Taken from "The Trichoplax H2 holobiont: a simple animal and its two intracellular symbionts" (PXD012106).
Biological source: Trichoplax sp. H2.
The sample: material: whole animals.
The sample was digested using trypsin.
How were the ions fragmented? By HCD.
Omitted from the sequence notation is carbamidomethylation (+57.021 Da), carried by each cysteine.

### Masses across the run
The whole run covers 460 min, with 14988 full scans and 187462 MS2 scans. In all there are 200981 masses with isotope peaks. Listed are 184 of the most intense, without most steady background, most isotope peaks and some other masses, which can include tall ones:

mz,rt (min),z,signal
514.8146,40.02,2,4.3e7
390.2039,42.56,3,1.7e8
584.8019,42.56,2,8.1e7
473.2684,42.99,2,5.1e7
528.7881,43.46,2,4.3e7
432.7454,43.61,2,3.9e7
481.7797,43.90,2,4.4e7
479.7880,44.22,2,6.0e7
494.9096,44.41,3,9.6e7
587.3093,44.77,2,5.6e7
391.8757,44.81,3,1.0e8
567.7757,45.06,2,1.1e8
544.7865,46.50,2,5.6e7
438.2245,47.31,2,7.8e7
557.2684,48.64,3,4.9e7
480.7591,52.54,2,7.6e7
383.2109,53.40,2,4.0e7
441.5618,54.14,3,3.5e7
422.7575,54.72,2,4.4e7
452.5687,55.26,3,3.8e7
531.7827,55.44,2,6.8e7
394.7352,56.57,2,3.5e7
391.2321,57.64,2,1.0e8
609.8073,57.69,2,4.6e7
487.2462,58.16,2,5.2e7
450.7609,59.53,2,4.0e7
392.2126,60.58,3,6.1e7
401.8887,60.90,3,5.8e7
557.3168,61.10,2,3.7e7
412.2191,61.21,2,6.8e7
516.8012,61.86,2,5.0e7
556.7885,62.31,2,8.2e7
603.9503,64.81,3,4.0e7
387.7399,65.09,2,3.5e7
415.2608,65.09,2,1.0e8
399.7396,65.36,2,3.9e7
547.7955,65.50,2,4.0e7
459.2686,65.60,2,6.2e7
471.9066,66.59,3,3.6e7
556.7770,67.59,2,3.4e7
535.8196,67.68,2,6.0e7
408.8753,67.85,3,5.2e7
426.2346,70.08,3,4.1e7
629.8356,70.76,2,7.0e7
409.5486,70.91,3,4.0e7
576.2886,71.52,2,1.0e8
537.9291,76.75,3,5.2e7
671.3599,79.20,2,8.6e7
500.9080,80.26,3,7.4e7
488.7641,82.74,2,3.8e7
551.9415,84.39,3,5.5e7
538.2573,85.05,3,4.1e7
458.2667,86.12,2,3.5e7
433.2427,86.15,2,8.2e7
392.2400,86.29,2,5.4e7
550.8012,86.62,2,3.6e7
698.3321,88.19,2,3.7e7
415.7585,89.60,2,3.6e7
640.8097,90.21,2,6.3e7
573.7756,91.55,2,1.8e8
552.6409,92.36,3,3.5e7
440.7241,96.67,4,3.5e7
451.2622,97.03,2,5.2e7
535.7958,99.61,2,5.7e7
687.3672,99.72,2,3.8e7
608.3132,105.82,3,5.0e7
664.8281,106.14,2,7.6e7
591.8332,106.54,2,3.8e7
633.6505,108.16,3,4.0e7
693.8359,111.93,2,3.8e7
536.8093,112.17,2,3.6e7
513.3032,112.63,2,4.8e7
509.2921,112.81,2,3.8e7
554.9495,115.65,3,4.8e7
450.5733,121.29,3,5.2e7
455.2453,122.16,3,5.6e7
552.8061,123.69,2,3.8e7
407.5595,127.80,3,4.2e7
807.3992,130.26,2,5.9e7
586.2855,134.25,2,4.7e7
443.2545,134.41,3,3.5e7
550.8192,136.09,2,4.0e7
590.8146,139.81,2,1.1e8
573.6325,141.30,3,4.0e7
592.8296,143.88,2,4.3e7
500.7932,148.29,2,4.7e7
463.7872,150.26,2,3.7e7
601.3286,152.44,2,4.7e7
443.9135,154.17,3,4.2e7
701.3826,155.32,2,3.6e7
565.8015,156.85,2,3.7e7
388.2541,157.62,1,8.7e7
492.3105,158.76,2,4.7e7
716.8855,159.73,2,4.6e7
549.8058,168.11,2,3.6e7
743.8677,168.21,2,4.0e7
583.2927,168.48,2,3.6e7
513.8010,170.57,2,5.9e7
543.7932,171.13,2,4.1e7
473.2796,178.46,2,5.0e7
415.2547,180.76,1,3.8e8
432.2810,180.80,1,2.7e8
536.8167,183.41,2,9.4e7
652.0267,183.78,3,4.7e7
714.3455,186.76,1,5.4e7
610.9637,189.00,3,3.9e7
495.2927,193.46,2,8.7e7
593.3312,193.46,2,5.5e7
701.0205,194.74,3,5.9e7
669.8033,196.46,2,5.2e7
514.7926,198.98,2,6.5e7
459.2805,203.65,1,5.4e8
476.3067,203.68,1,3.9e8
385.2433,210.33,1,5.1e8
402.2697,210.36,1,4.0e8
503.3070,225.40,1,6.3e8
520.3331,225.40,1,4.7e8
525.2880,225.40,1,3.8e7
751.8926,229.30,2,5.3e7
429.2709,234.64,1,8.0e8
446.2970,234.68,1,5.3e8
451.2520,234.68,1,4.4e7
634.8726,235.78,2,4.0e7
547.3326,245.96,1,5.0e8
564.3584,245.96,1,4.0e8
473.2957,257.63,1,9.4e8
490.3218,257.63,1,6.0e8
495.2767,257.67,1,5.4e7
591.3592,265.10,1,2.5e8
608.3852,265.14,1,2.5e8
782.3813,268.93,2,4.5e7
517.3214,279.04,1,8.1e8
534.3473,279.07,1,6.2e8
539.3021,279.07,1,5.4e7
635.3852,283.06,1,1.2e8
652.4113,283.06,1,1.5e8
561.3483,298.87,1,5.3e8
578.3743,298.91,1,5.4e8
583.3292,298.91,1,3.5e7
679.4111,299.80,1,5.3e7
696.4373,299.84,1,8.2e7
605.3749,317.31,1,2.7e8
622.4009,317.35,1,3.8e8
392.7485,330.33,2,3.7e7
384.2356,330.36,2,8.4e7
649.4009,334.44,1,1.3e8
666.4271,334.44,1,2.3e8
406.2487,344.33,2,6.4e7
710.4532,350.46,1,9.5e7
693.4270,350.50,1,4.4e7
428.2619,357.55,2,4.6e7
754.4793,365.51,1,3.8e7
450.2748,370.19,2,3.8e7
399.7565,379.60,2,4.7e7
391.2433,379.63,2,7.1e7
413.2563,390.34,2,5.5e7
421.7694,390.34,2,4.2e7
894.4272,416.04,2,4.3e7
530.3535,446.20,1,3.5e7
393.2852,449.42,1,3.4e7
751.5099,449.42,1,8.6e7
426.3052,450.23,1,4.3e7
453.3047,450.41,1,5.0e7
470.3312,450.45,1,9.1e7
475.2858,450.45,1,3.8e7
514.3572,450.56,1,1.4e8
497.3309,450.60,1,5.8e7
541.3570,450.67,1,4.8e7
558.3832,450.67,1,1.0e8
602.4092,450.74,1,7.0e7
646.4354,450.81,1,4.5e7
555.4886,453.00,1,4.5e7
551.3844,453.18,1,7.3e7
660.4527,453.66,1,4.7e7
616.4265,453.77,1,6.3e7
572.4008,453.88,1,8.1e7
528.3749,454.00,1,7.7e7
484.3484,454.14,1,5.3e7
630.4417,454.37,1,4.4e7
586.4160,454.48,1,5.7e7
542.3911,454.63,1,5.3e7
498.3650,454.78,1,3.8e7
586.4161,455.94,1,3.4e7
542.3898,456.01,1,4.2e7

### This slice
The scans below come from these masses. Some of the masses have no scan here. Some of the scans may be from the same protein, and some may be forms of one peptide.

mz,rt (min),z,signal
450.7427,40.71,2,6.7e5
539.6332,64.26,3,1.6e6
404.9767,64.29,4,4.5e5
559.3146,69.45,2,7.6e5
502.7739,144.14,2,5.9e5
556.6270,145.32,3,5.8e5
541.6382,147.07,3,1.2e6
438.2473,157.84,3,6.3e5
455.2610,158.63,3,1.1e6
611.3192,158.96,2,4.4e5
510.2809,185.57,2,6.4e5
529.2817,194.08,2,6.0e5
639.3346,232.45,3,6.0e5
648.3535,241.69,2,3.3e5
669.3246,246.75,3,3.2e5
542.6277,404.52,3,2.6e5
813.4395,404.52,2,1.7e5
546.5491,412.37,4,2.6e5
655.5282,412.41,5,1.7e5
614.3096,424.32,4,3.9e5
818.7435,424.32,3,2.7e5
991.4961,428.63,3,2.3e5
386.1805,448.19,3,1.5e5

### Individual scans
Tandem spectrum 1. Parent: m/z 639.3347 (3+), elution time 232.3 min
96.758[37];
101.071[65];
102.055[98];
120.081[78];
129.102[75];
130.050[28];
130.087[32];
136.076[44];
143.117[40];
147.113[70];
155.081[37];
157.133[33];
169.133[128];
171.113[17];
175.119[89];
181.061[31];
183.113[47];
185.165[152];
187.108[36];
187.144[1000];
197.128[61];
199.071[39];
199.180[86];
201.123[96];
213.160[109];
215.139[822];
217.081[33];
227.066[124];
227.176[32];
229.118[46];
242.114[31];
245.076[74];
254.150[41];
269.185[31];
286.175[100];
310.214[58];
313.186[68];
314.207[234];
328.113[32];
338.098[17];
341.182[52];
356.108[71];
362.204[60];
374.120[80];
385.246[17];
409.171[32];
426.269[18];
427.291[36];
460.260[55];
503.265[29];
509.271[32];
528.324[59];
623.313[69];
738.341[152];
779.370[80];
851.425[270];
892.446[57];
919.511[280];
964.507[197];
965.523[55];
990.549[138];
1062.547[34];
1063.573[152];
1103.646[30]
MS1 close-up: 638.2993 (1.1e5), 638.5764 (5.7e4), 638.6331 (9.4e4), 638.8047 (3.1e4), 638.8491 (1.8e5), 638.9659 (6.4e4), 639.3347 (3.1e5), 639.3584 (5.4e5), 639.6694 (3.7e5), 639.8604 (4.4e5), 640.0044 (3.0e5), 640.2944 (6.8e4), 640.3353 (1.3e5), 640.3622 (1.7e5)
Best candidate: EDEVSGPVIAPFFPQKR (0.90)
Explained peaks:
m/z 101.071: imm Q
m/z 102.055: a1
m/z 120.081: imm F
m/z 175.119: y1
m/z 217.081: a2
m/z 227.066: b2-H2O
m/z 245.076: b2
m/z 356.108: b3-H2O
m/z 374.120: b3
m/z 460.260: y7++
m/z 528.324: y4
m/z 919.511: y7
m/z 990.549: y8
Probable co-eluting peptide: TLVLLDNFNTK [z=2] - y1 147.113, b2 215.139, b3 314.207, y3 362.204, b4 427.291, y4 509.271, y5 623.313, y6 738.341, y7 851.425, y8 964.507, y9 1063.573

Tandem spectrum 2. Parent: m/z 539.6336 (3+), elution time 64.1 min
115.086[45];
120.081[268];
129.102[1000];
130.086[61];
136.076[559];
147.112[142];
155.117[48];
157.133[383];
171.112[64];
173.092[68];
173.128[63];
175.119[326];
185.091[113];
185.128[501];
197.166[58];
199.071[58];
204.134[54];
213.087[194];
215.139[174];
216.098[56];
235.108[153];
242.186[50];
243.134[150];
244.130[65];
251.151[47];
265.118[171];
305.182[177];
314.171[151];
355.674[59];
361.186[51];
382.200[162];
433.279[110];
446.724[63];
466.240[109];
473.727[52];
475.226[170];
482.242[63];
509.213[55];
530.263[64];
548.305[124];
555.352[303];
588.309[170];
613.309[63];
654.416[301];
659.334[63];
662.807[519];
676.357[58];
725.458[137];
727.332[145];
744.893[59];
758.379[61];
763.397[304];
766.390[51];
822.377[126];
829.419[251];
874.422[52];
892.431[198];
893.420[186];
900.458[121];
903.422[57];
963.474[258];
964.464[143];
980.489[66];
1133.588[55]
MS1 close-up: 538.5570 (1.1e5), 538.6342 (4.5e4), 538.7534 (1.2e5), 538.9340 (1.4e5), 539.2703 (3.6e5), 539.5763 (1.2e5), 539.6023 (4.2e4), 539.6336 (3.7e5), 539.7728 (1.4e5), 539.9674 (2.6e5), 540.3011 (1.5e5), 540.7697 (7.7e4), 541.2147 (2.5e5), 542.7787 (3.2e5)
Best candidate: IKIEQLSQENSSLK (0.90)
Explained peaks:
m/z 129.102: y1-H2O
m/z 130.086: y1-NH3
m/z 147.112: y1
m/z 242.186: b2
m/z 446.724: y8++
m/z 548.305: y5
m/z 659.334: y6-H2O
m/z 725.458: b6
m/z 874.422: y8-H2O
m/z 892.431: y8
m/z 1133.588: y10
Probable co-eluting peptide: IAASM[+15.9949]LNEGR [z=2] - y1 175.119, b2 185.128, y3 361.186, y4 475.226, y5 588.309, y7 822.377, y8 893.420, b9 903.422

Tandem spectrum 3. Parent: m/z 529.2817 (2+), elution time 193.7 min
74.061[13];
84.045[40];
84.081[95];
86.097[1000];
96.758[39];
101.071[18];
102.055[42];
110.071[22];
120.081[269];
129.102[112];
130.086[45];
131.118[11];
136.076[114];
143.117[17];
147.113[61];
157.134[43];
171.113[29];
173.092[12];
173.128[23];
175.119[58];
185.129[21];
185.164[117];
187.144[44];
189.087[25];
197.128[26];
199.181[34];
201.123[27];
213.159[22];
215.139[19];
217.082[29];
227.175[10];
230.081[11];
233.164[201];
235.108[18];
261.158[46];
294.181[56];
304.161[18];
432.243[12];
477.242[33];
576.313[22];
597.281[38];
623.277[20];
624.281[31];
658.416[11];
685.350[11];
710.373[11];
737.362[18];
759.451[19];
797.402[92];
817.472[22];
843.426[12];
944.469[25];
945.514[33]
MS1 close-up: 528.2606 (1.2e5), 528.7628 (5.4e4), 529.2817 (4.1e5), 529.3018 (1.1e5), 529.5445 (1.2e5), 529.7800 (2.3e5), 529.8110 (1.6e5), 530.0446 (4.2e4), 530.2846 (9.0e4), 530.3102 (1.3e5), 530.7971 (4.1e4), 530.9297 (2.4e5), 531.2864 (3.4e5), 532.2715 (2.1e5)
Best candidate: IFSLSSEFK (0.99)
Explained peaks:
m/z 84.045: imm E-H2O
m/z 84.081: imm K-NH3
m/z 86.097: imm L/I
m/z 102.055: imm E
m/z 120.081: imm F
m/z 129.102: y1-H2O
m/z 130.086: y1-NH3
m/z 147.113: y1
m/z 173.128: internal SL-CO
m/z 189.087: internal SE-CO
m/z 201.123: internal SL
m/z 217.082: internal SE
m/z 233.164: a2
m/z 235.108: internal FS
m/z 261.158: b2
m/z 294.181: y2
m/z 597.281: y5
m/z 710.373: y6
m/z 797.402: y7
m/z 944.469: y8

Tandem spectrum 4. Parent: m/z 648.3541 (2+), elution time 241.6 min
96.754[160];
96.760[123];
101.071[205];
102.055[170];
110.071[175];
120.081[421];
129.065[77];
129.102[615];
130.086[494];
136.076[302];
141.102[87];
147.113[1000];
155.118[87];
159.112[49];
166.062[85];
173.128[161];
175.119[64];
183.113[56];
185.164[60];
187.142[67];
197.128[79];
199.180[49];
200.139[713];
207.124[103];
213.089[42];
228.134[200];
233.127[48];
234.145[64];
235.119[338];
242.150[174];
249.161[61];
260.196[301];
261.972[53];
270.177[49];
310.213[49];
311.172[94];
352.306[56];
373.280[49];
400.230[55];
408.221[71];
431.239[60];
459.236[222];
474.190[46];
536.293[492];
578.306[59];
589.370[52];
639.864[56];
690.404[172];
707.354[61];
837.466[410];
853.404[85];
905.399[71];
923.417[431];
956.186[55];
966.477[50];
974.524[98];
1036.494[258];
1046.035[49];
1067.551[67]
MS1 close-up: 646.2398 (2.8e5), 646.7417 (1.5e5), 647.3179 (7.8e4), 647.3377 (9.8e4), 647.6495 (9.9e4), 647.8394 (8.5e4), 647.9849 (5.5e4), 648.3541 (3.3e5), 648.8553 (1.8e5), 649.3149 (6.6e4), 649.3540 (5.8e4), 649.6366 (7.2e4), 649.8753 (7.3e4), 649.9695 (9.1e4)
Best candidate: [-17.0265]-QLPHFTSEIIK (0.99)
Explained peaks:
m/z 101.071: imm Q
m/z 102.055: imm E
m/z 110.071: imm H
m/z 120.081: imm F
m/z 129.102: y1-H2O
m/z 130.086: y1-NH3
m/z 147.113: y1
m/z 197.128: a2
m/z 207.124: internal PH-CO
m/z 235.119: internal PH
m/z 260.196: y2
m/z 373.280: y3
m/z 431.239: a4
m/z 459.236: b4
m/z 536.293: y9++
m/z 690.404: y6
m/z 707.354: b6
m/z 837.466: y7
m/z 905.399: b8-H2O
m/z 923.417: b8
m/z 974.524: y8
m/z 1036.494: b9

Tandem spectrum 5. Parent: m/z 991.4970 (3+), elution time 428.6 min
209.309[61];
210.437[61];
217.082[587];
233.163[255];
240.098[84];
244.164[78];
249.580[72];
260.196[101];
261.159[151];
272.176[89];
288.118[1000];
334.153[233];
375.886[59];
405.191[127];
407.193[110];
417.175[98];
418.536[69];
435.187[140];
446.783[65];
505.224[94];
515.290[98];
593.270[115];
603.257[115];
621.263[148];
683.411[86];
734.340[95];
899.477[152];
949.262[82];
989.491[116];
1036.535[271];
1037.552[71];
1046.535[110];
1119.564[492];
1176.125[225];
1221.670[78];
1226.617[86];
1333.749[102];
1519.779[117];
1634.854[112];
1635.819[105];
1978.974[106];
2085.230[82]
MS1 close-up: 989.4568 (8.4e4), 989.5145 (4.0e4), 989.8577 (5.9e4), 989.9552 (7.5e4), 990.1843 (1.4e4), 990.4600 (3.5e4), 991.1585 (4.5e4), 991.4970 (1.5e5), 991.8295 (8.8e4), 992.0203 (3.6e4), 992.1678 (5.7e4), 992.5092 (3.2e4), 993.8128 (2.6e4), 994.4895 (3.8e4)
Best candidate: SEAFWIFIEDVDGEALLHSEYFLLK with an M+1 precursor (0.99)
Explained peaks:
m/z 217.082: b2
m/z 233.163: internal IF-CO
m/z 260.196: y2
m/z 261.159: internal IF
m/z 288.118: b3
m/z 334.153: internal FW
m/z 405.191: internal AFW
m/z 407.193: a4
m/z 417.175: b4-H2O
m/z 435.187: b4
m/z 505.224: internal FIED
m/z 593.270: a5
m/z 603.257: b5-H2O
m/z 621.263: b5
m/z 683.411: y5
m/z 734.340: b6
m/z 899.477: y7
m/z 989.491: y17++
m/z 1036.535: y8
m/z 1119.564: y19++
m/z 1333.749: y11
m/z 1634.854: y14

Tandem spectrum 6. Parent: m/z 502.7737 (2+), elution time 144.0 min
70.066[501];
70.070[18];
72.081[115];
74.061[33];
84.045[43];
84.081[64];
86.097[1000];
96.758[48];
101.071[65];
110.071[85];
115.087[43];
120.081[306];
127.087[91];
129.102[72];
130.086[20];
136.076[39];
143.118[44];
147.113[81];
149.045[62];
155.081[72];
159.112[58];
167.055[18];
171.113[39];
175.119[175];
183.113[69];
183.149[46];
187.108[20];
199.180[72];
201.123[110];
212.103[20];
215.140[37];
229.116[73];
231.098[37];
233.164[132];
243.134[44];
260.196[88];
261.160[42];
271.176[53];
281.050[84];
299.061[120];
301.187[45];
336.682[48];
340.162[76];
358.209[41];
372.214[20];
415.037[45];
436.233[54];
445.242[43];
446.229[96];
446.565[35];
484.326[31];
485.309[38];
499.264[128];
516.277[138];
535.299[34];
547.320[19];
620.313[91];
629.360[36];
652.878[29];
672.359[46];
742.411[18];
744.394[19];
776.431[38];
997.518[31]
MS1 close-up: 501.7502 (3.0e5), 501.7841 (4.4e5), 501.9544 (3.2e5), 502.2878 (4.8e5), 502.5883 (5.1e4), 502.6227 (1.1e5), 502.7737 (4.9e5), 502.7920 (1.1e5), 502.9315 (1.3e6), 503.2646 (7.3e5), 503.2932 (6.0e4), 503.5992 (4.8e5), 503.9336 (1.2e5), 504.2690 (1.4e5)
Best candidate: LDFIASGPGK (0.99)
Explained peaks:
m/z 70.066: imm P
m/z 84.081: imm K-NH3
m/z 86.097: imm L/I
m/z 120.081: imm F
m/z 127.087: internal GP-CO
m/z 129.102: y1-H2O
m/z 130.086: y1-NH3
m/z 147.113: y1
m/z 155.081: internal GP
m/z 187.108: y2-NH3
m/z 201.123: a2
m/z 212.103: internal GPG
m/z 229.116: b2
m/z 233.164: internal FI-CO
m/z 261.160: internal FI
m/z 301.187: y3
m/z 358.209: y4
m/z 445.242: y5
m/z 446.229: y9++
m/z 516.277: y6
m/z 629.360: y7
m/z 776.431: y8
Probable co-eluting peptide: LGPGGQPIDHVFNR [z=3] - b2 171.113, y1 175.119, y3 436.233, y4 535.299, y5 672.359, y8 997.518

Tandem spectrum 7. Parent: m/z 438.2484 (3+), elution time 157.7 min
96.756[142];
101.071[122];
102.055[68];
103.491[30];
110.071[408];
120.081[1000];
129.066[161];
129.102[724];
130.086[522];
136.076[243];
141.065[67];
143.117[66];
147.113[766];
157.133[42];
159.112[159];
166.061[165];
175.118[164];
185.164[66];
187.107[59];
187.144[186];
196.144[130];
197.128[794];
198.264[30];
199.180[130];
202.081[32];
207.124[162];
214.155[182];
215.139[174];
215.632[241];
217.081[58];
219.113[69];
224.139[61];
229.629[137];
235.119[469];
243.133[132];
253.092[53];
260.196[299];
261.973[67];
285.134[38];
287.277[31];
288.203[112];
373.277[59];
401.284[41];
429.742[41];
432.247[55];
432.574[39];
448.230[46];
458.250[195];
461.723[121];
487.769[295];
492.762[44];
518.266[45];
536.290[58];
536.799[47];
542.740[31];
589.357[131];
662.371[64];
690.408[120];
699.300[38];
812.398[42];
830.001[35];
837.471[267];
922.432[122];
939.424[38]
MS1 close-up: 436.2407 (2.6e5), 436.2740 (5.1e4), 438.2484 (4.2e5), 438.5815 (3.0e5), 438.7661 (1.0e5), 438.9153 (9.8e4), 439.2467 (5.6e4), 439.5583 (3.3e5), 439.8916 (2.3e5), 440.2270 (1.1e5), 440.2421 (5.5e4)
Relative to scan 4, this peptide measures about 17.03 Da heavier. Shared peaks include scan 4's y1, y2, y3, y6, y7 and y9++.
Best candidate: QLPHFTSEIIK (0.99)
Explained peaks:
m/z 101.071: a1
m/z 102.055: imm E
m/z 110.071: imm H
m/z 120.081: imm F
m/z 129.102: y1-H2O
m/z 130.086: y1-NH3
m/z 147.113: y1
m/z 187.144: y3++
m/z 207.124: internal PH-CO
m/z 214.155: a2
m/z 215.139: internal EI-CO
m/z 217.081: internal SE
m/z 224.139: b2-H2O
m/z 229.629: b4-H2O++
m/z 235.119: internal PH
m/z 243.133: internal EI
m/z 260.196: y2
m/z 285.134: internal HF
m/z 373.277: y3
m/z 432.247: p-H2O+++
m/z 432.574: p-NH3+++
m/z 458.250: b4-H2O
m/z 461.723: b8-H2O++
m/z 487.769: y8++
m/z 518.266: b9-H2O++
m/z 536.290: y9++
m/z 589.357: y5
m/z 690.408: y6
m/z 837.471: y7
m/z 922.432: b8-H2O

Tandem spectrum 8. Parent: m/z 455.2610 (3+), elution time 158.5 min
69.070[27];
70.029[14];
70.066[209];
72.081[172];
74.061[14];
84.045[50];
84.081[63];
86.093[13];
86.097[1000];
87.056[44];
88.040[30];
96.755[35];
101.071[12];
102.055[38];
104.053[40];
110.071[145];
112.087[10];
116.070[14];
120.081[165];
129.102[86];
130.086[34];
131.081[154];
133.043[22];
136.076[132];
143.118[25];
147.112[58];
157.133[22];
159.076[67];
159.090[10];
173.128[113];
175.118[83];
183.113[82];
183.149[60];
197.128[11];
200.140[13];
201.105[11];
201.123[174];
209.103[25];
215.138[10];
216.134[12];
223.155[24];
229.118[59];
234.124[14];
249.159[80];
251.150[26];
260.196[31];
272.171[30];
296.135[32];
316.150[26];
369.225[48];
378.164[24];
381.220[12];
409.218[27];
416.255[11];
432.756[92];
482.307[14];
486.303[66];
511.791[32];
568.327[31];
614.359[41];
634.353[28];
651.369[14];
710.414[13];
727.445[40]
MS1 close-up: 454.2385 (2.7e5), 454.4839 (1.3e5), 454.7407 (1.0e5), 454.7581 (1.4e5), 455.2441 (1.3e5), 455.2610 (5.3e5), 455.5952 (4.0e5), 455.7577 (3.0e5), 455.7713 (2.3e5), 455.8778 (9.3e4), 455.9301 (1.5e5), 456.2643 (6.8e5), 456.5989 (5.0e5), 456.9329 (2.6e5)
Best candidate: LDISAHIQPITR (0.99)
Explained peaks:
m/z 70.066: imm P
m/z 74.061: imm T
m/z 84.045: imm Q-NH3
m/z 86.097: imm L/I
m/z 88.040: imm D
m/z 101.071: imm Q
m/z 110.071: imm H
m/z 112.087: imm R-NH3
m/z 131.081: internal SA-CO
m/z 159.076: internal SA
m/z 175.118: y1
m/z 197.128: internal IT-H2O
m/z 201.123: a2
m/z 209.103: internal AH
m/z 215.138: internal IT
m/z 223.155: internal HI-CO
m/z 229.118: b2
m/z 251.150: internal HI
m/z 296.135: internal SAH
m/z 316.150: internal DIS
m/z 409.218: internal ISAH
m/z 432.756: y7++
m/z 486.303: y4
m/z 511.791: y9++
m/z 568.327: y10++
m/z 614.359: y5
m/z 710.414: y6-NH3
m/z 727.445: y6

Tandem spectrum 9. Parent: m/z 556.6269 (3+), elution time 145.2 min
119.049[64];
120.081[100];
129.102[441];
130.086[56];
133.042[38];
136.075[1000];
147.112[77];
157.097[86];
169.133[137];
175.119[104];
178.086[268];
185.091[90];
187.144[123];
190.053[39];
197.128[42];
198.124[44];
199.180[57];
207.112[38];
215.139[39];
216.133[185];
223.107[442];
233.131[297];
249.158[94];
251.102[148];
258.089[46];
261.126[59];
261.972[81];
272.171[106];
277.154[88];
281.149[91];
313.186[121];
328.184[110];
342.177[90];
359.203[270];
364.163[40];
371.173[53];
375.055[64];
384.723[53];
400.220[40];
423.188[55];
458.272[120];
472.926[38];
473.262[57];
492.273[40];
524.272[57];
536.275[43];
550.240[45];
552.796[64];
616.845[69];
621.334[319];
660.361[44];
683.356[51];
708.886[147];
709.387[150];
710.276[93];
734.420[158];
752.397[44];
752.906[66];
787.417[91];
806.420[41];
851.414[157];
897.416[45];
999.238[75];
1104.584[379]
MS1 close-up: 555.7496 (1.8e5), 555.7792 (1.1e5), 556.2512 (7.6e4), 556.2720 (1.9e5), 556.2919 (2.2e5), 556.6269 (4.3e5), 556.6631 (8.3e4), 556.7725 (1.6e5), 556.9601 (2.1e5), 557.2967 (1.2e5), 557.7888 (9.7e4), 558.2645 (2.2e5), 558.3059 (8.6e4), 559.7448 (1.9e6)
Best candidate: YSPSKPCIIYVPSR with an M+1 precursor (0.99)
Explained peaks:
m/z 133.042: imm C(cam)
m/z 136.075: imm Y
m/z 157.097: internal SP-CO
m/z 169.133: internal VP-CO
m/z 175.119: y1
m/z 185.091: internal SP
m/z 197.128: internal VP
m/z 198.124: internal SK-H2O
m/z 216.133: internal SK
m/z 223.107: a2
m/z 249.158: internal IY-CO
m/z 251.102: b2
m/z 258.089: internal PC
m/z 277.154: internal IY
m/z 313.186: internal PSK
m/z 342.177: y3-NH3
m/z 359.203: y3
m/z 371.173: internal PCI
m/z 400.220: internal SPSK
m/z 458.272: y4
m/z 472.926: y12+++
m/z 473.262: y12+++ M+1
m/z 552.796: y9++
m/z 616.845: y10++
m/z 621.334: y5
m/z 660.361: y11++
m/z 683.356: internal PSKPCI
m/z 708.886: y12++
m/z 709.387: y12++ M+1
m/z 734.420: y6
m/z 752.397: y13++
m/z 1104.584: y9

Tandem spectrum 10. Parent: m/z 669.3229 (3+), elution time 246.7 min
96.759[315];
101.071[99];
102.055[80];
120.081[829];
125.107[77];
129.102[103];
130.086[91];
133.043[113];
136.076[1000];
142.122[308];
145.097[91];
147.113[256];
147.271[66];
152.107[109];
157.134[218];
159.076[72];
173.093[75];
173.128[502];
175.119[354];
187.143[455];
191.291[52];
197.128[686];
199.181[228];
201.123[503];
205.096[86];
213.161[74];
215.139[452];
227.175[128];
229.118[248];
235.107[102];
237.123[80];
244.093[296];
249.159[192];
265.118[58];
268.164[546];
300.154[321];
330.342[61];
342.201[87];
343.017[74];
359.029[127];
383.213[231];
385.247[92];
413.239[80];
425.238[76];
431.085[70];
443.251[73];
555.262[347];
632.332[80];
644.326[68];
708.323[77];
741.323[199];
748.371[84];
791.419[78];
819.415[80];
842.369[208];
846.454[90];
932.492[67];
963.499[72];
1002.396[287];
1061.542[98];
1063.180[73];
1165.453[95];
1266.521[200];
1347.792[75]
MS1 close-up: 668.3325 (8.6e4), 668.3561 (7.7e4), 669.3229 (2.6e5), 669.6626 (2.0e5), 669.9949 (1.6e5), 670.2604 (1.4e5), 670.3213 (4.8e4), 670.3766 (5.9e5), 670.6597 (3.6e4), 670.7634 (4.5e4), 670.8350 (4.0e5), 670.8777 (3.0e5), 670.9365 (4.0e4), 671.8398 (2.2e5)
Best candidate: LTALDIITYCTADGDAHR (0.90)
Explained peaks:
m/z 133.043: imm C(cam)
m/z 136.076: imm Y
m/z 175.119: y1
m/z 187.143: a2
m/z 197.128: b2-H2O
m/z 199.181: internal II-CO
m/z 201.123: internal LD-CO
m/z 215.139: b2
m/z 227.175: internal II
m/z 229.118: internal LD
m/z 237.123: internal TY-CO
m/z 244.093: internal ADG
m/z 265.118: internal TY
m/z 268.164: b3-H2O
m/z 300.154: internal ALD
m/z 342.201: internal LDI
m/z 383.213: y3
m/z 413.239: internal ALDI
m/z 555.262: y5
m/z 741.323: y7
m/z 842.369: y8
m/z 1002.396: y9
m/z 1165.453: y10
m/z 1266.521: y11

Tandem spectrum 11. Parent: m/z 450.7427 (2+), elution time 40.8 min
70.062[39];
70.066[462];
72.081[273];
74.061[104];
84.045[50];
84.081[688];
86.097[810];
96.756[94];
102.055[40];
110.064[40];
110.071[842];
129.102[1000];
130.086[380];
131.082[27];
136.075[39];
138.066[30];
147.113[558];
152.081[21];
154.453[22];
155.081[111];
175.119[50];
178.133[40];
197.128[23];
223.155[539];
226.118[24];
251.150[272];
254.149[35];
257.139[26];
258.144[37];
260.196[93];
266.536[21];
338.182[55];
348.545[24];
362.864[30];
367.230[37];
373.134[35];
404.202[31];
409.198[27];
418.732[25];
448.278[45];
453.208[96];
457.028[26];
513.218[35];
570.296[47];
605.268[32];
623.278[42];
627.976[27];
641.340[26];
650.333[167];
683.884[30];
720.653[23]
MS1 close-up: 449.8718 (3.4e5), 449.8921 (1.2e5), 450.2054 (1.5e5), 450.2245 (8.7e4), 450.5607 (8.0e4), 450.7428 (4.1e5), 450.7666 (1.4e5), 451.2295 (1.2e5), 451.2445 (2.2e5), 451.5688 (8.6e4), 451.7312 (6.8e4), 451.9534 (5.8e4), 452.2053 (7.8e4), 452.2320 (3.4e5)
Best candidate: HISDSTLK (0.99)
Explained peaks:
m/z 74.061: imm T
m/z 84.081: imm K-NH3
m/z 86.097: imm L/I
m/z 110.071: imm H
m/z 129.102: y1-H2O
m/z 130.086: y1-NH3
m/z 147.113: y1
m/z 223.155: a2
m/z 251.150: b2
m/z 260.196: y2
m/z 338.182: b3
m/z 448.278: y4
m/z 453.208: b4
m/z 623.278: b6-H2O
m/z 650.333: y6

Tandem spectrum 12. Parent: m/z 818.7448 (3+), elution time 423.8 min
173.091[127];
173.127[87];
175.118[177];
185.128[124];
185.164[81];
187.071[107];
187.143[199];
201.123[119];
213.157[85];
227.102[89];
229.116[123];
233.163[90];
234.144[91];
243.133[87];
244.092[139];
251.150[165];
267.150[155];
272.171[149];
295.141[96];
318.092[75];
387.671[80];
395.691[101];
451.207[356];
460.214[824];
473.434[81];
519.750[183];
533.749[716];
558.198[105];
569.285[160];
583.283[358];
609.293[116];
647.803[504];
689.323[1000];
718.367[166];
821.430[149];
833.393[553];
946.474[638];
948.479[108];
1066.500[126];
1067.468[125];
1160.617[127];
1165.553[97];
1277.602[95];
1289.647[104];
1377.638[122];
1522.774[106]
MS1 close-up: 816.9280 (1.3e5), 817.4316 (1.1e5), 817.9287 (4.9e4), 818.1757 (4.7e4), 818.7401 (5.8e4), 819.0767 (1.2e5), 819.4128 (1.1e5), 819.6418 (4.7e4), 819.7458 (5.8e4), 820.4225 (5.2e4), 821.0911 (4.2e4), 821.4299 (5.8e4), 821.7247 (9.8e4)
Best candidate: HLSDHLSEFVETILDDLQQSK (0.99)
Explained peaks:
m/z 173.091: y3-NH3++
m/z 173.127: internal LS-CO
m/z 201.123: internal LS
m/z 229.116: internal VE
m/z 234.144: y2
m/z 251.150: b2
m/z 395.691: b7++
m/z 451.207: b8-H2O++
m/z 460.214: b8++
m/z 533.749: b9++
m/z 583.283: b10++
m/z 647.803: b11++
m/z 689.323: b12-H2O++
m/z 718.367: y6
m/z 833.393: y7
m/z 946.474: y8
m/z 1066.500: b9
m/z 1160.617: y10
m/z 1165.553: b10
m/z 1289.647: y11
m/z 1377.638: b12-H2O

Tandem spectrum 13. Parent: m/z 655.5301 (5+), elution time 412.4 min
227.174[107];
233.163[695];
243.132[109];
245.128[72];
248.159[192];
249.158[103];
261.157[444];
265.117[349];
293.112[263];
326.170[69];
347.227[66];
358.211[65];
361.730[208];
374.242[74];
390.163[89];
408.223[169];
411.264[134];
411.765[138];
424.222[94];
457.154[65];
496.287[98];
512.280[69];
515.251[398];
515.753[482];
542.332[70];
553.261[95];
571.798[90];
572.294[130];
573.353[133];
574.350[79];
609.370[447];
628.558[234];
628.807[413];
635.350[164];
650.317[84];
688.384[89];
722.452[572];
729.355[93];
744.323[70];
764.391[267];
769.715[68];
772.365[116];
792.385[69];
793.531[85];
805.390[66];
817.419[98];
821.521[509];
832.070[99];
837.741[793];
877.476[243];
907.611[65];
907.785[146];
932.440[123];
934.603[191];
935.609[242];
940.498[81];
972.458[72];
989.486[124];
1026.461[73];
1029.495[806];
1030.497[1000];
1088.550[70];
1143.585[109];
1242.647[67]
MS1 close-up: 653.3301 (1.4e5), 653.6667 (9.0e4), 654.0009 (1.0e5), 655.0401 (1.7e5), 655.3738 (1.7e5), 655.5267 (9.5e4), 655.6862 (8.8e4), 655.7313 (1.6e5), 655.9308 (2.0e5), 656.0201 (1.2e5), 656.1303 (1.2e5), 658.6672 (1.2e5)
Best candidate: FLYEPLPVESHLQHCFHDHLNAEIVTK (0.90)
Explained peaks:
m/z 233.163: a2
m/z 248.159: y2
m/z 261.157: b2
m/z 326.170: internal PVE
m/z 347.227: y3
m/z 390.163: internal YEP
m/z 424.222: b3
m/z 553.261: b4
m/z 650.317: b5
m/z 729.355: y18+++
m/z 772.365: y19+++
m/z 792.385: y13++
m/z 805.390: y20+++
m/z 837.741: y21+++
m/z 907.785: y23+++
m/z 1088.550: b9
Probable co-eluting peptide: RIPEIIVLPDEDWIVR [z=3] - b4 496.287, b5 609.370, b6 722.452, y6 817.419, b7 821.521, y7 932.440, b8 934.603, y8 1029.495

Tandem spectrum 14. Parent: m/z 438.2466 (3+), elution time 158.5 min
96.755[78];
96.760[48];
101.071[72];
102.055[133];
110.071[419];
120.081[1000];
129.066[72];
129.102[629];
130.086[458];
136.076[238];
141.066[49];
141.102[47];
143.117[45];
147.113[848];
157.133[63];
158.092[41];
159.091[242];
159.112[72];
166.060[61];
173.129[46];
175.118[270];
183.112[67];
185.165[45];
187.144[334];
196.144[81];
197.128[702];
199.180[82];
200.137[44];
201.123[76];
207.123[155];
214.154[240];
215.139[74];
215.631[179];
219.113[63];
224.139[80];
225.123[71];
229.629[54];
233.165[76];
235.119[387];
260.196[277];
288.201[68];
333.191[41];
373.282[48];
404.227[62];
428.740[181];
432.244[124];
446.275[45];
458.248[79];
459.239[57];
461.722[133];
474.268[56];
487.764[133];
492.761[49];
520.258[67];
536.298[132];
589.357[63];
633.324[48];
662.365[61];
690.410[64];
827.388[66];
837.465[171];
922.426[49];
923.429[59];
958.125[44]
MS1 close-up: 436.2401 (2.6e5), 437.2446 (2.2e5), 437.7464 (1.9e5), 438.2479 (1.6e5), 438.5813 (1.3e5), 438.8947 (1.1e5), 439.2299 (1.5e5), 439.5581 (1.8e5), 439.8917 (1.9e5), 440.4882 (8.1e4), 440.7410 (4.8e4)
Same precursor as scan 7. The peaks in common include that scan's y2, y3, y3++, y5, y6, y7, y8++ and y9++.
Best candidate: QLPHFTSEIIK (0.99)
Explained peaks:
m/z 101.071: a1
m/z 102.055: imm E
m/z 110.071: imm H
m/z 120.081: imm F
m/z 129.102: y1-H2O
m/z 130.086: y1-NH3
m/z 147.113: y1
m/z 187.144: y3++
m/z 207.123: internal PH-CO
m/z 214.154: a2
m/z 224.139: b2-H2O
m/z 225.123: b2-NH3
m/z 229.629: b4-H2O++
m/z 235.119: internal PH
m/z 260.196: y2
m/z 373.282: y3
m/z 432.244: p-H2O+++
m/z 458.248: b4-H2O
m/z 459.239: b4-NH3
m/z 461.722: b8-H2O++
m/z 487.764: y8++
m/z 536.298: y9++
m/z 589.357: y5
m/z 690.410: y6
m/z 837.465: y7
m/z 922.426: b8-H2O
m/z 923.429: b8-NH3

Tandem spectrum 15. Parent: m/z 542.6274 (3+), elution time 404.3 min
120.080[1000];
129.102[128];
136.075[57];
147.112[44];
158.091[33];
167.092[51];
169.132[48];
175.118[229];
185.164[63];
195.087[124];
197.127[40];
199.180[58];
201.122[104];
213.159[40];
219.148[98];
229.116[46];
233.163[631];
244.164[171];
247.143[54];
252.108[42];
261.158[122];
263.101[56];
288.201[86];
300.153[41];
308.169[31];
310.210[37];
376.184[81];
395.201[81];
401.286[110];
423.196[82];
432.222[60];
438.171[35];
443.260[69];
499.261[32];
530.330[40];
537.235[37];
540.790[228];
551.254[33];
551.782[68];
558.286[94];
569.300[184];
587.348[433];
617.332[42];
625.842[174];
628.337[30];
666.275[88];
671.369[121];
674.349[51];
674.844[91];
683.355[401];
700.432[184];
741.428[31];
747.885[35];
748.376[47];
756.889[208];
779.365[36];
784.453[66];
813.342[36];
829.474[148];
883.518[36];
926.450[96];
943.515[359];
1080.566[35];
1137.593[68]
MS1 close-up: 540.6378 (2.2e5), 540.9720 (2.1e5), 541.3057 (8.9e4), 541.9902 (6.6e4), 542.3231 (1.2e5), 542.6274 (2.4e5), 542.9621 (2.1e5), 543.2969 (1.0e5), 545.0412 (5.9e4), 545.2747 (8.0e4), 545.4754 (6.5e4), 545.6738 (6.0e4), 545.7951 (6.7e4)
Best candidate: LFDLGHNEIGELIR (0.99)
Explained peaks:
m/z 120.080: imm F
m/z 158.091: y1-NH3
m/z 167.092: internal GH-CO
m/z 175.118: y1
m/z 195.087: internal GH
m/z 201.122: internal DL-CO
m/z 229.116: internal DL
m/z 233.163: a2
m/z 252.108: internal HN
m/z 261.158: b2
m/z 263.101: internal FD
m/z 288.201: y2
m/z 300.153: internal EIG
m/z 308.169: internal LGH
m/z 376.184: b3
m/z 401.286: y3
m/z 423.196: internal DLGH
m/z 438.171: internal GHNE
m/z 530.330: y4
m/z 540.790: y9++
m/z 569.300: y10++
m/z 587.348: y5
m/z 617.332: y11-NH3++
m/z 625.842: y11++
m/z 674.349: y12-H2O++
m/z 674.844: y12-NH3++
m/z 700.432: y6
m/z 747.885: y13-H2O++
m/z 748.376: y13-NH3++
m/z 756.889: y13++
m/z 829.474: y7
m/z 943.515: y8
m/z 1080.566: y9
m/z 1137.593: y10

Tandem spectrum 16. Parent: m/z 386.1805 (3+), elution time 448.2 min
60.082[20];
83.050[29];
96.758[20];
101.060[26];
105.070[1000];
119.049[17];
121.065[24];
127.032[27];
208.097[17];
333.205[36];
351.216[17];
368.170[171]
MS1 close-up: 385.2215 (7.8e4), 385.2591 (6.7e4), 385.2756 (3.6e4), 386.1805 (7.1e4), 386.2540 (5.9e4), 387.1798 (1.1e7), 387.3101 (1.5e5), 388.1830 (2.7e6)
Best candidate: IASHYYCSR (0.60); anything else (0.40)
Explained peaks:
m/z 368.170: b6++

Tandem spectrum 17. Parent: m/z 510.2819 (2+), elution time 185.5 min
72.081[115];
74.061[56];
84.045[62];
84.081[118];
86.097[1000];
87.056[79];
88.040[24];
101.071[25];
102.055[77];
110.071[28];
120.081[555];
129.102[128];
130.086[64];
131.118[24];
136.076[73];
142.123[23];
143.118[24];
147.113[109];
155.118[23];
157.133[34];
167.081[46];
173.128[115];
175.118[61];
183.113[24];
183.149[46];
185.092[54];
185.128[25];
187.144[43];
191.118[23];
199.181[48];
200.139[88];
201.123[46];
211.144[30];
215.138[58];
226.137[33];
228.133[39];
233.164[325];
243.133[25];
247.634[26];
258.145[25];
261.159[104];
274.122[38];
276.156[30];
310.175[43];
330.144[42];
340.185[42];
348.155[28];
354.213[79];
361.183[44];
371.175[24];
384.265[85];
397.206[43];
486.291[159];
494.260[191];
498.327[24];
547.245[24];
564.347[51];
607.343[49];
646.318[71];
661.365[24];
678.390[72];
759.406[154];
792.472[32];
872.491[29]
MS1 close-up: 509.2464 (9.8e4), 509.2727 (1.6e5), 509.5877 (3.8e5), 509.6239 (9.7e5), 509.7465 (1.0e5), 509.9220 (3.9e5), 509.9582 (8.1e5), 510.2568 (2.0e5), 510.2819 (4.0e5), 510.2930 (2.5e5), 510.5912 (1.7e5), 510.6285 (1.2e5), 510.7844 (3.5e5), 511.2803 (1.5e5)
Best candidate: FLLCPIEK (0.99)
Explained peaks:
m/z 84.045: imm E-H2O
m/z 84.081: imm K-NH3
m/z 86.097: imm L/I
m/z 102.055: imm E
m/z 120.081: imm F
m/z 129.102: y1-H2O
m/z 130.086: y1-NH3
m/z 147.113: y1
m/z 183.149: internal PI-CO
m/z 211.144: internal PI
m/z 215.138: internal IE-CO
m/z 233.164: a2
m/z 243.133: internal IE
m/z 258.145: y2-H2O
m/z 261.159: b2
m/z 274.122: internal LC
m/z 276.156: y2
m/z 340.185: internal PIE
m/z 371.175: internal LCP
m/z 486.291: y4
m/z 646.318: y5
m/z 759.406: y6
m/z 872.491: y7
Probable co-eluting peptide: KGPAPLNLEIPSYK [z=3] - y2 310.175, b4 354.213, y3 397.206, y4 494.260, b6 564.347, y5 607.343, b7 678.390

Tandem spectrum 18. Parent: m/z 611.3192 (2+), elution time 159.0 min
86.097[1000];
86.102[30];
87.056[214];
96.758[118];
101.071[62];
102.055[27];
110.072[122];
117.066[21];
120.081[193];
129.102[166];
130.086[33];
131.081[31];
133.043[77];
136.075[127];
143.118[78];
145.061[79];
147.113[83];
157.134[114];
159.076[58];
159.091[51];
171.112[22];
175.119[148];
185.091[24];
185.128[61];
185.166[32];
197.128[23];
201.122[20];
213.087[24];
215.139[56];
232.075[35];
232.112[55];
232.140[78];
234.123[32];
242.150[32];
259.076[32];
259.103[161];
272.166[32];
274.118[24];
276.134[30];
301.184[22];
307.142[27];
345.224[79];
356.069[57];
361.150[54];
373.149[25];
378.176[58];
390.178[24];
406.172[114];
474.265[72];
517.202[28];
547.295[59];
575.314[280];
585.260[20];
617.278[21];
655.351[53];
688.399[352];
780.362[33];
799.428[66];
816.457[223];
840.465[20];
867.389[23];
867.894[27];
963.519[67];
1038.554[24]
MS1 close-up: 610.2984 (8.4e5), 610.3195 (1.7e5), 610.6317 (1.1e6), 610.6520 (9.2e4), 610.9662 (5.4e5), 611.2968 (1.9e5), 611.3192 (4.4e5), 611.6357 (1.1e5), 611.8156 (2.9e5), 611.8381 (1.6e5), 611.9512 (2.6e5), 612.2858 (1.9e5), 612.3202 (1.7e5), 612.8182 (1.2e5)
Best candidate: SGNFQITELGR (0.90)
Explained peaks:
m/z 86.097: imm L/I
m/z 87.056: imm N
m/z 101.071: imm Q
m/z 102.055: imm E
m/z 117.066: a2
m/z 120.081: imm F
m/z 143.118: internal LG-CO
m/z 145.061: b2
m/z 171.112: internal LG
m/z 175.119: y1
m/z 197.128: internal IT-H2O
m/z 215.139: internal IT
m/z 232.140: y2
m/z 242.150: internal QI
m/z 259.103: b3
m/z 276.134: internal FQ
m/z 345.224: y3
m/z 378.176: a4
m/z 390.178: internal NFQ
m/z 406.172: b4
m/z 474.265: y4
m/z 517.202: b5-NH3
m/z 575.314: y5
m/z 688.399: y6
m/z 799.428: y7-NH3
m/z 816.457: y7
m/z 963.519: y8

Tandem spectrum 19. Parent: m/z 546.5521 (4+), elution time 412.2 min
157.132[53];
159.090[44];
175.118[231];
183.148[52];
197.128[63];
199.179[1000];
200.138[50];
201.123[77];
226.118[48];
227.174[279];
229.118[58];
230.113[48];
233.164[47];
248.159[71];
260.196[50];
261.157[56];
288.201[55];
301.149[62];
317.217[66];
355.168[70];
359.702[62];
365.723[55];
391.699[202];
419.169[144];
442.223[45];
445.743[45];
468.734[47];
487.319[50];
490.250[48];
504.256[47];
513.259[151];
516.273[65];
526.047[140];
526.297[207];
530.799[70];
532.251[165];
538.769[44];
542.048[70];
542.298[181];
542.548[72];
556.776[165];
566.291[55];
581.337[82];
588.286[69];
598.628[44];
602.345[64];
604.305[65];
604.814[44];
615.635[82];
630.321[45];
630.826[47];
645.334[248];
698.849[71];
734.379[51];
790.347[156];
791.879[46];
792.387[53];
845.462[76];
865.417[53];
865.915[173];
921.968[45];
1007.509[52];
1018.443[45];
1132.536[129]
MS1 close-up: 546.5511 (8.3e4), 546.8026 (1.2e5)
Best candidate: RM[+15.9949]DLIHTAASLLDKDNLIK (0.99)
Explained peaks:
m/z 230.113: internal AAS
m/z 260.196: y2
m/z 355.168: b3-CH4SO
m/z 365.723: y6++
m/z 391.699: b6++
m/z 419.169: b3
m/z 442.223: b7++
m/z 468.734: b8-H2O++
m/z 487.319: y4
m/z 504.256: b9-H2O++
m/z 513.259: b9++
m/z 532.251: b4
m/z 542.048: p-H2O++++
m/z 542.298: p-NH3++++
m/z 542.548: p-NH3++++ M+1
m/z 556.776: b10++
m/z 566.291: b15+++
m/z 581.337: b5-CH4SO
m/z 602.345: y5
m/z 604.305: b16+++
m/z 645.334: b5
m/z 845.462: y7
m/z 1007.509: b9-H2O

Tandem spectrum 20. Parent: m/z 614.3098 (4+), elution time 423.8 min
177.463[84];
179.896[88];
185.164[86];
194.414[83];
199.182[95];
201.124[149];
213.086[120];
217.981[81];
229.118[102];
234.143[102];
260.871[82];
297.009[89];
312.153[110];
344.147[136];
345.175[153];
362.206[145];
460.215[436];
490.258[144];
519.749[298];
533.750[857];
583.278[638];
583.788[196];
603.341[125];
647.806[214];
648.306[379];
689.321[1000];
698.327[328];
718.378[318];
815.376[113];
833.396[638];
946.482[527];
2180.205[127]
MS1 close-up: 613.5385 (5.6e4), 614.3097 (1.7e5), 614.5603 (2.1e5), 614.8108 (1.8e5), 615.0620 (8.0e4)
The same neutral mass as scan 12, in a different charge state and at about the same time. Shared peaks include scan 12's b8++, b9++, b10++, b11++, y2, y6, y7 and y8.
Best candidate: HLSDHLSEFVETILDDLQQSK (0.99)
Explained peaks:
m/z 201.124: internal LS
m/z 229.118: internal VE
m/z 234.143: y2
m/z 344.147: internal LDD
m/z 345.175: y3-NH3
m/z 362.206: y3
m/z 460.215: b8++
m/z 490.258: y4
m/z 533.750: b9++
m/z 583.278: b10++
m/z 603.341: y5
m/z 647.806: b11++
m/z 689.321: b12-H2O++
m/z 698.327: b12++
m/z 718.378: y6
m/z 815.376: y7-H2O
m/z 833.396: y7
m/z 946.482: y8

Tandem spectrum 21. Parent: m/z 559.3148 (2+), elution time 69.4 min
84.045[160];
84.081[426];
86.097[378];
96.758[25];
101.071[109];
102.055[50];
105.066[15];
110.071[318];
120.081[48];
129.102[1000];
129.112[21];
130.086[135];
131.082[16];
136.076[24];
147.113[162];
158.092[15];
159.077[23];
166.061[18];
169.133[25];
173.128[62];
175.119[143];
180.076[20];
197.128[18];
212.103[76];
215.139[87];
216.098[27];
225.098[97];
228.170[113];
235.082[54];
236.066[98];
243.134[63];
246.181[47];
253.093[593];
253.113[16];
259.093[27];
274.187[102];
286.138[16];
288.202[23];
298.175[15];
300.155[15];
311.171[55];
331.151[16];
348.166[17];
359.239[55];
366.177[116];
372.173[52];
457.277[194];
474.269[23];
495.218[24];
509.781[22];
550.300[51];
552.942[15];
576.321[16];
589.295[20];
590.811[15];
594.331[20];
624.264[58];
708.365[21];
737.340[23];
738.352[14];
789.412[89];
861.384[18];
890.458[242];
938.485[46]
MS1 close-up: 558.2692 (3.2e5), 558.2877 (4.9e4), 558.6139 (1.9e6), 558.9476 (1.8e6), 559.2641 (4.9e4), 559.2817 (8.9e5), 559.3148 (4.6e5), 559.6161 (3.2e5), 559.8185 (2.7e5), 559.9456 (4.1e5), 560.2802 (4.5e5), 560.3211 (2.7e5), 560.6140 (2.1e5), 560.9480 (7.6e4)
Best candidate: VKTSIDDAIR (0.99)
Explained peaks:
m/z 84.081: imm K-NH3
m/z 86.097: imm L/I
m/z 129.112: imm R
m/z 158.092: y1-NH3
m/z 175.119: y1
m/z 228.170: b2
m/z 288.202: y2
m/z 359.239: y3
m/z 474.269: y4
m/z 509.781: y9++
m/z 550.300: p-H2O++
m/z 589.295: y5
m/z 789.412: y7
m/z 890.458: y8
Probable co-eluting peptide: DHLEEISQQHPNVK [z=3] - y1 147.113, y2 246.181, b2 253.093, b3 366.177, y4 457.277, b4 495.218, y5 594.331, b5 624.264

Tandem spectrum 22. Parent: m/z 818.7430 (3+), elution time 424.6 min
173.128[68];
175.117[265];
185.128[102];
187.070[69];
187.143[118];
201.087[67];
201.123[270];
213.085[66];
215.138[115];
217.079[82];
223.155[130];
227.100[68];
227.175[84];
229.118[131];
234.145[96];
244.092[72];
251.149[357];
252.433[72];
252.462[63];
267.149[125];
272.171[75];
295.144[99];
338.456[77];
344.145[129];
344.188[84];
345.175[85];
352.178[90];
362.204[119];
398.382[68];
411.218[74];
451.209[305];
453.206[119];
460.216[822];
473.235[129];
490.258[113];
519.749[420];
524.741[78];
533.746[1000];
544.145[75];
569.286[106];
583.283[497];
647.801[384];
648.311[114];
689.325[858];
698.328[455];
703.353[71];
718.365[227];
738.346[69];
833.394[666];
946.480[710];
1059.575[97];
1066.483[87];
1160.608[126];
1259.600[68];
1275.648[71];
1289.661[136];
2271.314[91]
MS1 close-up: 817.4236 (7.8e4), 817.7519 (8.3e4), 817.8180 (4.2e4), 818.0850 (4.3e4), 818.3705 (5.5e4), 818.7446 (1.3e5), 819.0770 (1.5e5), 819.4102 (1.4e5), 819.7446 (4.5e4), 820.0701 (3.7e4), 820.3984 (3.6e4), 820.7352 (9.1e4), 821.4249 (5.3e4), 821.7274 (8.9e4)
Same neutral mass as scan 20, at another charge. Recurring here: that scan's b11++, b12++, y2, y3, y4, y6, y7 and y8.
Best candidate: HLSDHLSEFVETILDDLQQSK (0.99)
Explained peaks:
m/z 173.128: internal LS-CO
m/z 187.143: internal TI-CO
m/z 201.123: internal LS
m/z 215.138: internal TI
m/z 217.079: internal SE
m/z 223.155: a2
m/z 227.175: internal IL
m/z 229.118: internal VE
m/z 234.145: y2
m/z 251.149: b2
m/z 344.145: internal LDD
m/z 344.188: y3-H2O
m/z 345.175: y3-NH3
m/z 352.178: b6++
m/z 362.204: y3
m/z 451.209: b8-H2O++
m/z 453.206: b4
m/z 460.216: b8++
m/z 473.235: y4-NH3
m/z 490.258: y4
m/z 524.741: b9-H2O++
m/z 533.746: b9++
m/z 583.283: b10++
m/z 647.801: b11++
m/z 689.325: b12-H2O++
m/z 698.328: b12++
m/z 703.353: b6
m/z 718.365: y6
m/z 833.394: y7
m/z 946.480: y8
m/z 1059.575: y9
m/z 1066.483: b9
m/z 1160.608: y10
m/z 1289.661: y11

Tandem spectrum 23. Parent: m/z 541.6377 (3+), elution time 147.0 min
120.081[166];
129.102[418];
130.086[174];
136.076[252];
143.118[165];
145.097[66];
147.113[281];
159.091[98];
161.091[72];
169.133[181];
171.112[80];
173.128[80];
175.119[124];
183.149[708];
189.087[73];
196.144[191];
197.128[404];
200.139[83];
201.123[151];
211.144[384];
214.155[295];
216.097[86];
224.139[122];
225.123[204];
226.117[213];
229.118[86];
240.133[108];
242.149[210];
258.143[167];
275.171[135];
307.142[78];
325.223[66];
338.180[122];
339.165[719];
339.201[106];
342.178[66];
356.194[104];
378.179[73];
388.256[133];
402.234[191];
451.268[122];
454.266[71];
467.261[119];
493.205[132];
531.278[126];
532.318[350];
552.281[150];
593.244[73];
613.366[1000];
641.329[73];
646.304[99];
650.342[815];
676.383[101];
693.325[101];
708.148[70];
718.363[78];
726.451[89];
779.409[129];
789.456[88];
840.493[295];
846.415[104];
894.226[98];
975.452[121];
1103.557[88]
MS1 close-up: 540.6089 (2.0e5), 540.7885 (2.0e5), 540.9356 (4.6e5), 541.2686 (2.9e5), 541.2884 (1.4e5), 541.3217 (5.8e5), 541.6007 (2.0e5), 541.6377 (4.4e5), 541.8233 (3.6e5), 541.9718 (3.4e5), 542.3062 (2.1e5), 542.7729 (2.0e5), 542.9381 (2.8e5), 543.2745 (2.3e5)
Best candidate: IPIPVKESIDEPSAK (0.99)
Explained peaks:
m/z 129.102: y1-H2O
m/z 130.086: y1-NH3
m/z 147.113: y1
m/z 183.149: a2
m/z 200.139: y2-H2O
m/z 201.123: y2-NH3
m/z 211.144: b2
m/z 325.223: internal PVK
m/z 402.234: y4
m/z 454.266: internal PVKE
m/z 531.278: y5
m/z 552.281: y10++
m/z 646.304: y6
m/z 650.342: y12++
m/z 846.415: y8
m/z 975.452: y9
m/z 1103.557: y10
Probable co-eluting peptide: QLNLPQIQK [z=2] - b2 242.149, y2 275.171, b3 356.194, y3 388.256, y5 613.366, y6 726.451, y7 840.493

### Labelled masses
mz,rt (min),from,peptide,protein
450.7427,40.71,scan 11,HISDSTLK,U5 small nuclear ribonucleoprotein 200 kDa helicase (B3SBW2)
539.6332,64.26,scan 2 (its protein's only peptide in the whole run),IKIEQLSQENSSLK,X-box-binding protein 1 (B3S4E1) (rests on one peptide)
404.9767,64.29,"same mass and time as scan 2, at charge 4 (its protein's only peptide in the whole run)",IKIEQLSQENSSLK,X-box-binding protein 1 (B3S4E1) (rests on one peptide)
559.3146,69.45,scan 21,VKTSIDDAIR,Uncharacterized protein (B3RN81)
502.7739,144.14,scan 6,LDFIASGPGK,U5 small nuclear ribonucleoprotein 200 kDa helicase (B3SBW2)
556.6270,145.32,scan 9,YSPSKPCIIYVPSR with an M+1 precursor,U5 small nuclear ribonucleoprotein 200 kDa helicase (B3SBW2)
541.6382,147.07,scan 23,IPIPVKESIDEPSAK,U5 small nuclear ribonucleoprotein 200 kDa helicase (B3SBW2)
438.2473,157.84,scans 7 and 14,QLPHFTSEIIK,U5 small nuclear ribonucleoprotein 200 kDa helicase (B3SBW2)
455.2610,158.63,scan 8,LDISAHIQPITR,U5 small nuclear ribonucleoprotein 200 kDa helicase (B3SBW2)
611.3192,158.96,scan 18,SGNFQITELGR,U5 small nuclear ribonucleoprotein 200 kDa helicase (B3SBW2)
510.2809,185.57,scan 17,FLLCPIEK,U5 small nuclear ribonucleoprotein 200 kDa helicase (B3SBW2)
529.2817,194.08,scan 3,IFSLSSEFK,U5 small nuclear ribonucleoprotein 200 kDa helicase (B3SBW2)
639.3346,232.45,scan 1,EDEVSGPVIAPFFPQKR,U5 small nuclear ribonucleoprotein 200 kDa helicase (B3SBW2)
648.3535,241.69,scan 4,[-17.0265]-QLPHFTSEIIK,U5 small nuclear ribonucleoprotein 200 kDa helicase (B3SBW2)
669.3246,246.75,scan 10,LTALDIITYCTADGDAHR,U5 small nuclear ribonucleoprotein 200 kDa helicase (B3SBW2)
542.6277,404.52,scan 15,LFDLGHNEIGELIR,U5 small nuclear ribonucleoprotein 200 kDa helicase (B3SBW2)
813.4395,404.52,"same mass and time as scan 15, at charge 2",LFDLGHNEIGELIR,U5 small nuclear ribonucleoprotein 200 kDa helicase (B3SBW2)
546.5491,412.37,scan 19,RM[+15.9949]DLIHTAASLLDKDNLIK,U5 small nuclear ribonucleoprotein 200 kDa helicase (B3SBW2)
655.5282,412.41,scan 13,FLYEPLPVESHLQHCFHDHLNAEIVTK,U5 small nuclear ribonucleoprotein 200 kDa helicase (B3SBW2)
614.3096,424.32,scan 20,HLSDHLSEFVETILDDLQQSK,U5 small nuclear ribonucleoprotein 200 kDa helicase (B3SBW2)
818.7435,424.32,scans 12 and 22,HLSDHLSEFVETILDDLQQSK,U5 small nuclear ribonucleoprotein 200 kDa helicase (B3SBW2)
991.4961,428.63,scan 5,SEAFWIFIEDVDGEALLHSEYFLLK with an M+1 precursor,U5 small nuclear ribonucleoprotein 200 kDa helicase (B3SBW2)
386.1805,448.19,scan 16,IASHYYCSR (uncertain),"U5 small nuclear ribonucleoprotein 200 kDa helicase (B3SBW2), if the peptide is right"

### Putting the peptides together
- Scans 1, 3, 4, 5, 6, 7, 8, 9, 10, 11, 12, 13, 14, 15, 17, 18, 19, 20, 22 and 23: 16 peptides of U5 small nuclear ribonucleoprotein 200 kDa helicase (TRIADDRAFT_51100, B3SBW2, Trichoplax adhaerens). These scans cover residues 952-970, 975-985, 1016-1024, 1043-1057, 1152-1165, 1183-1194, 1217-1241, 1553-1566, 1571-1596, 1603-1610, 1717-1743, 1780-1800, 1962-1972, 2044-2060 and 2092-2101 of its 2140 residues. Scan 16 may belong here too.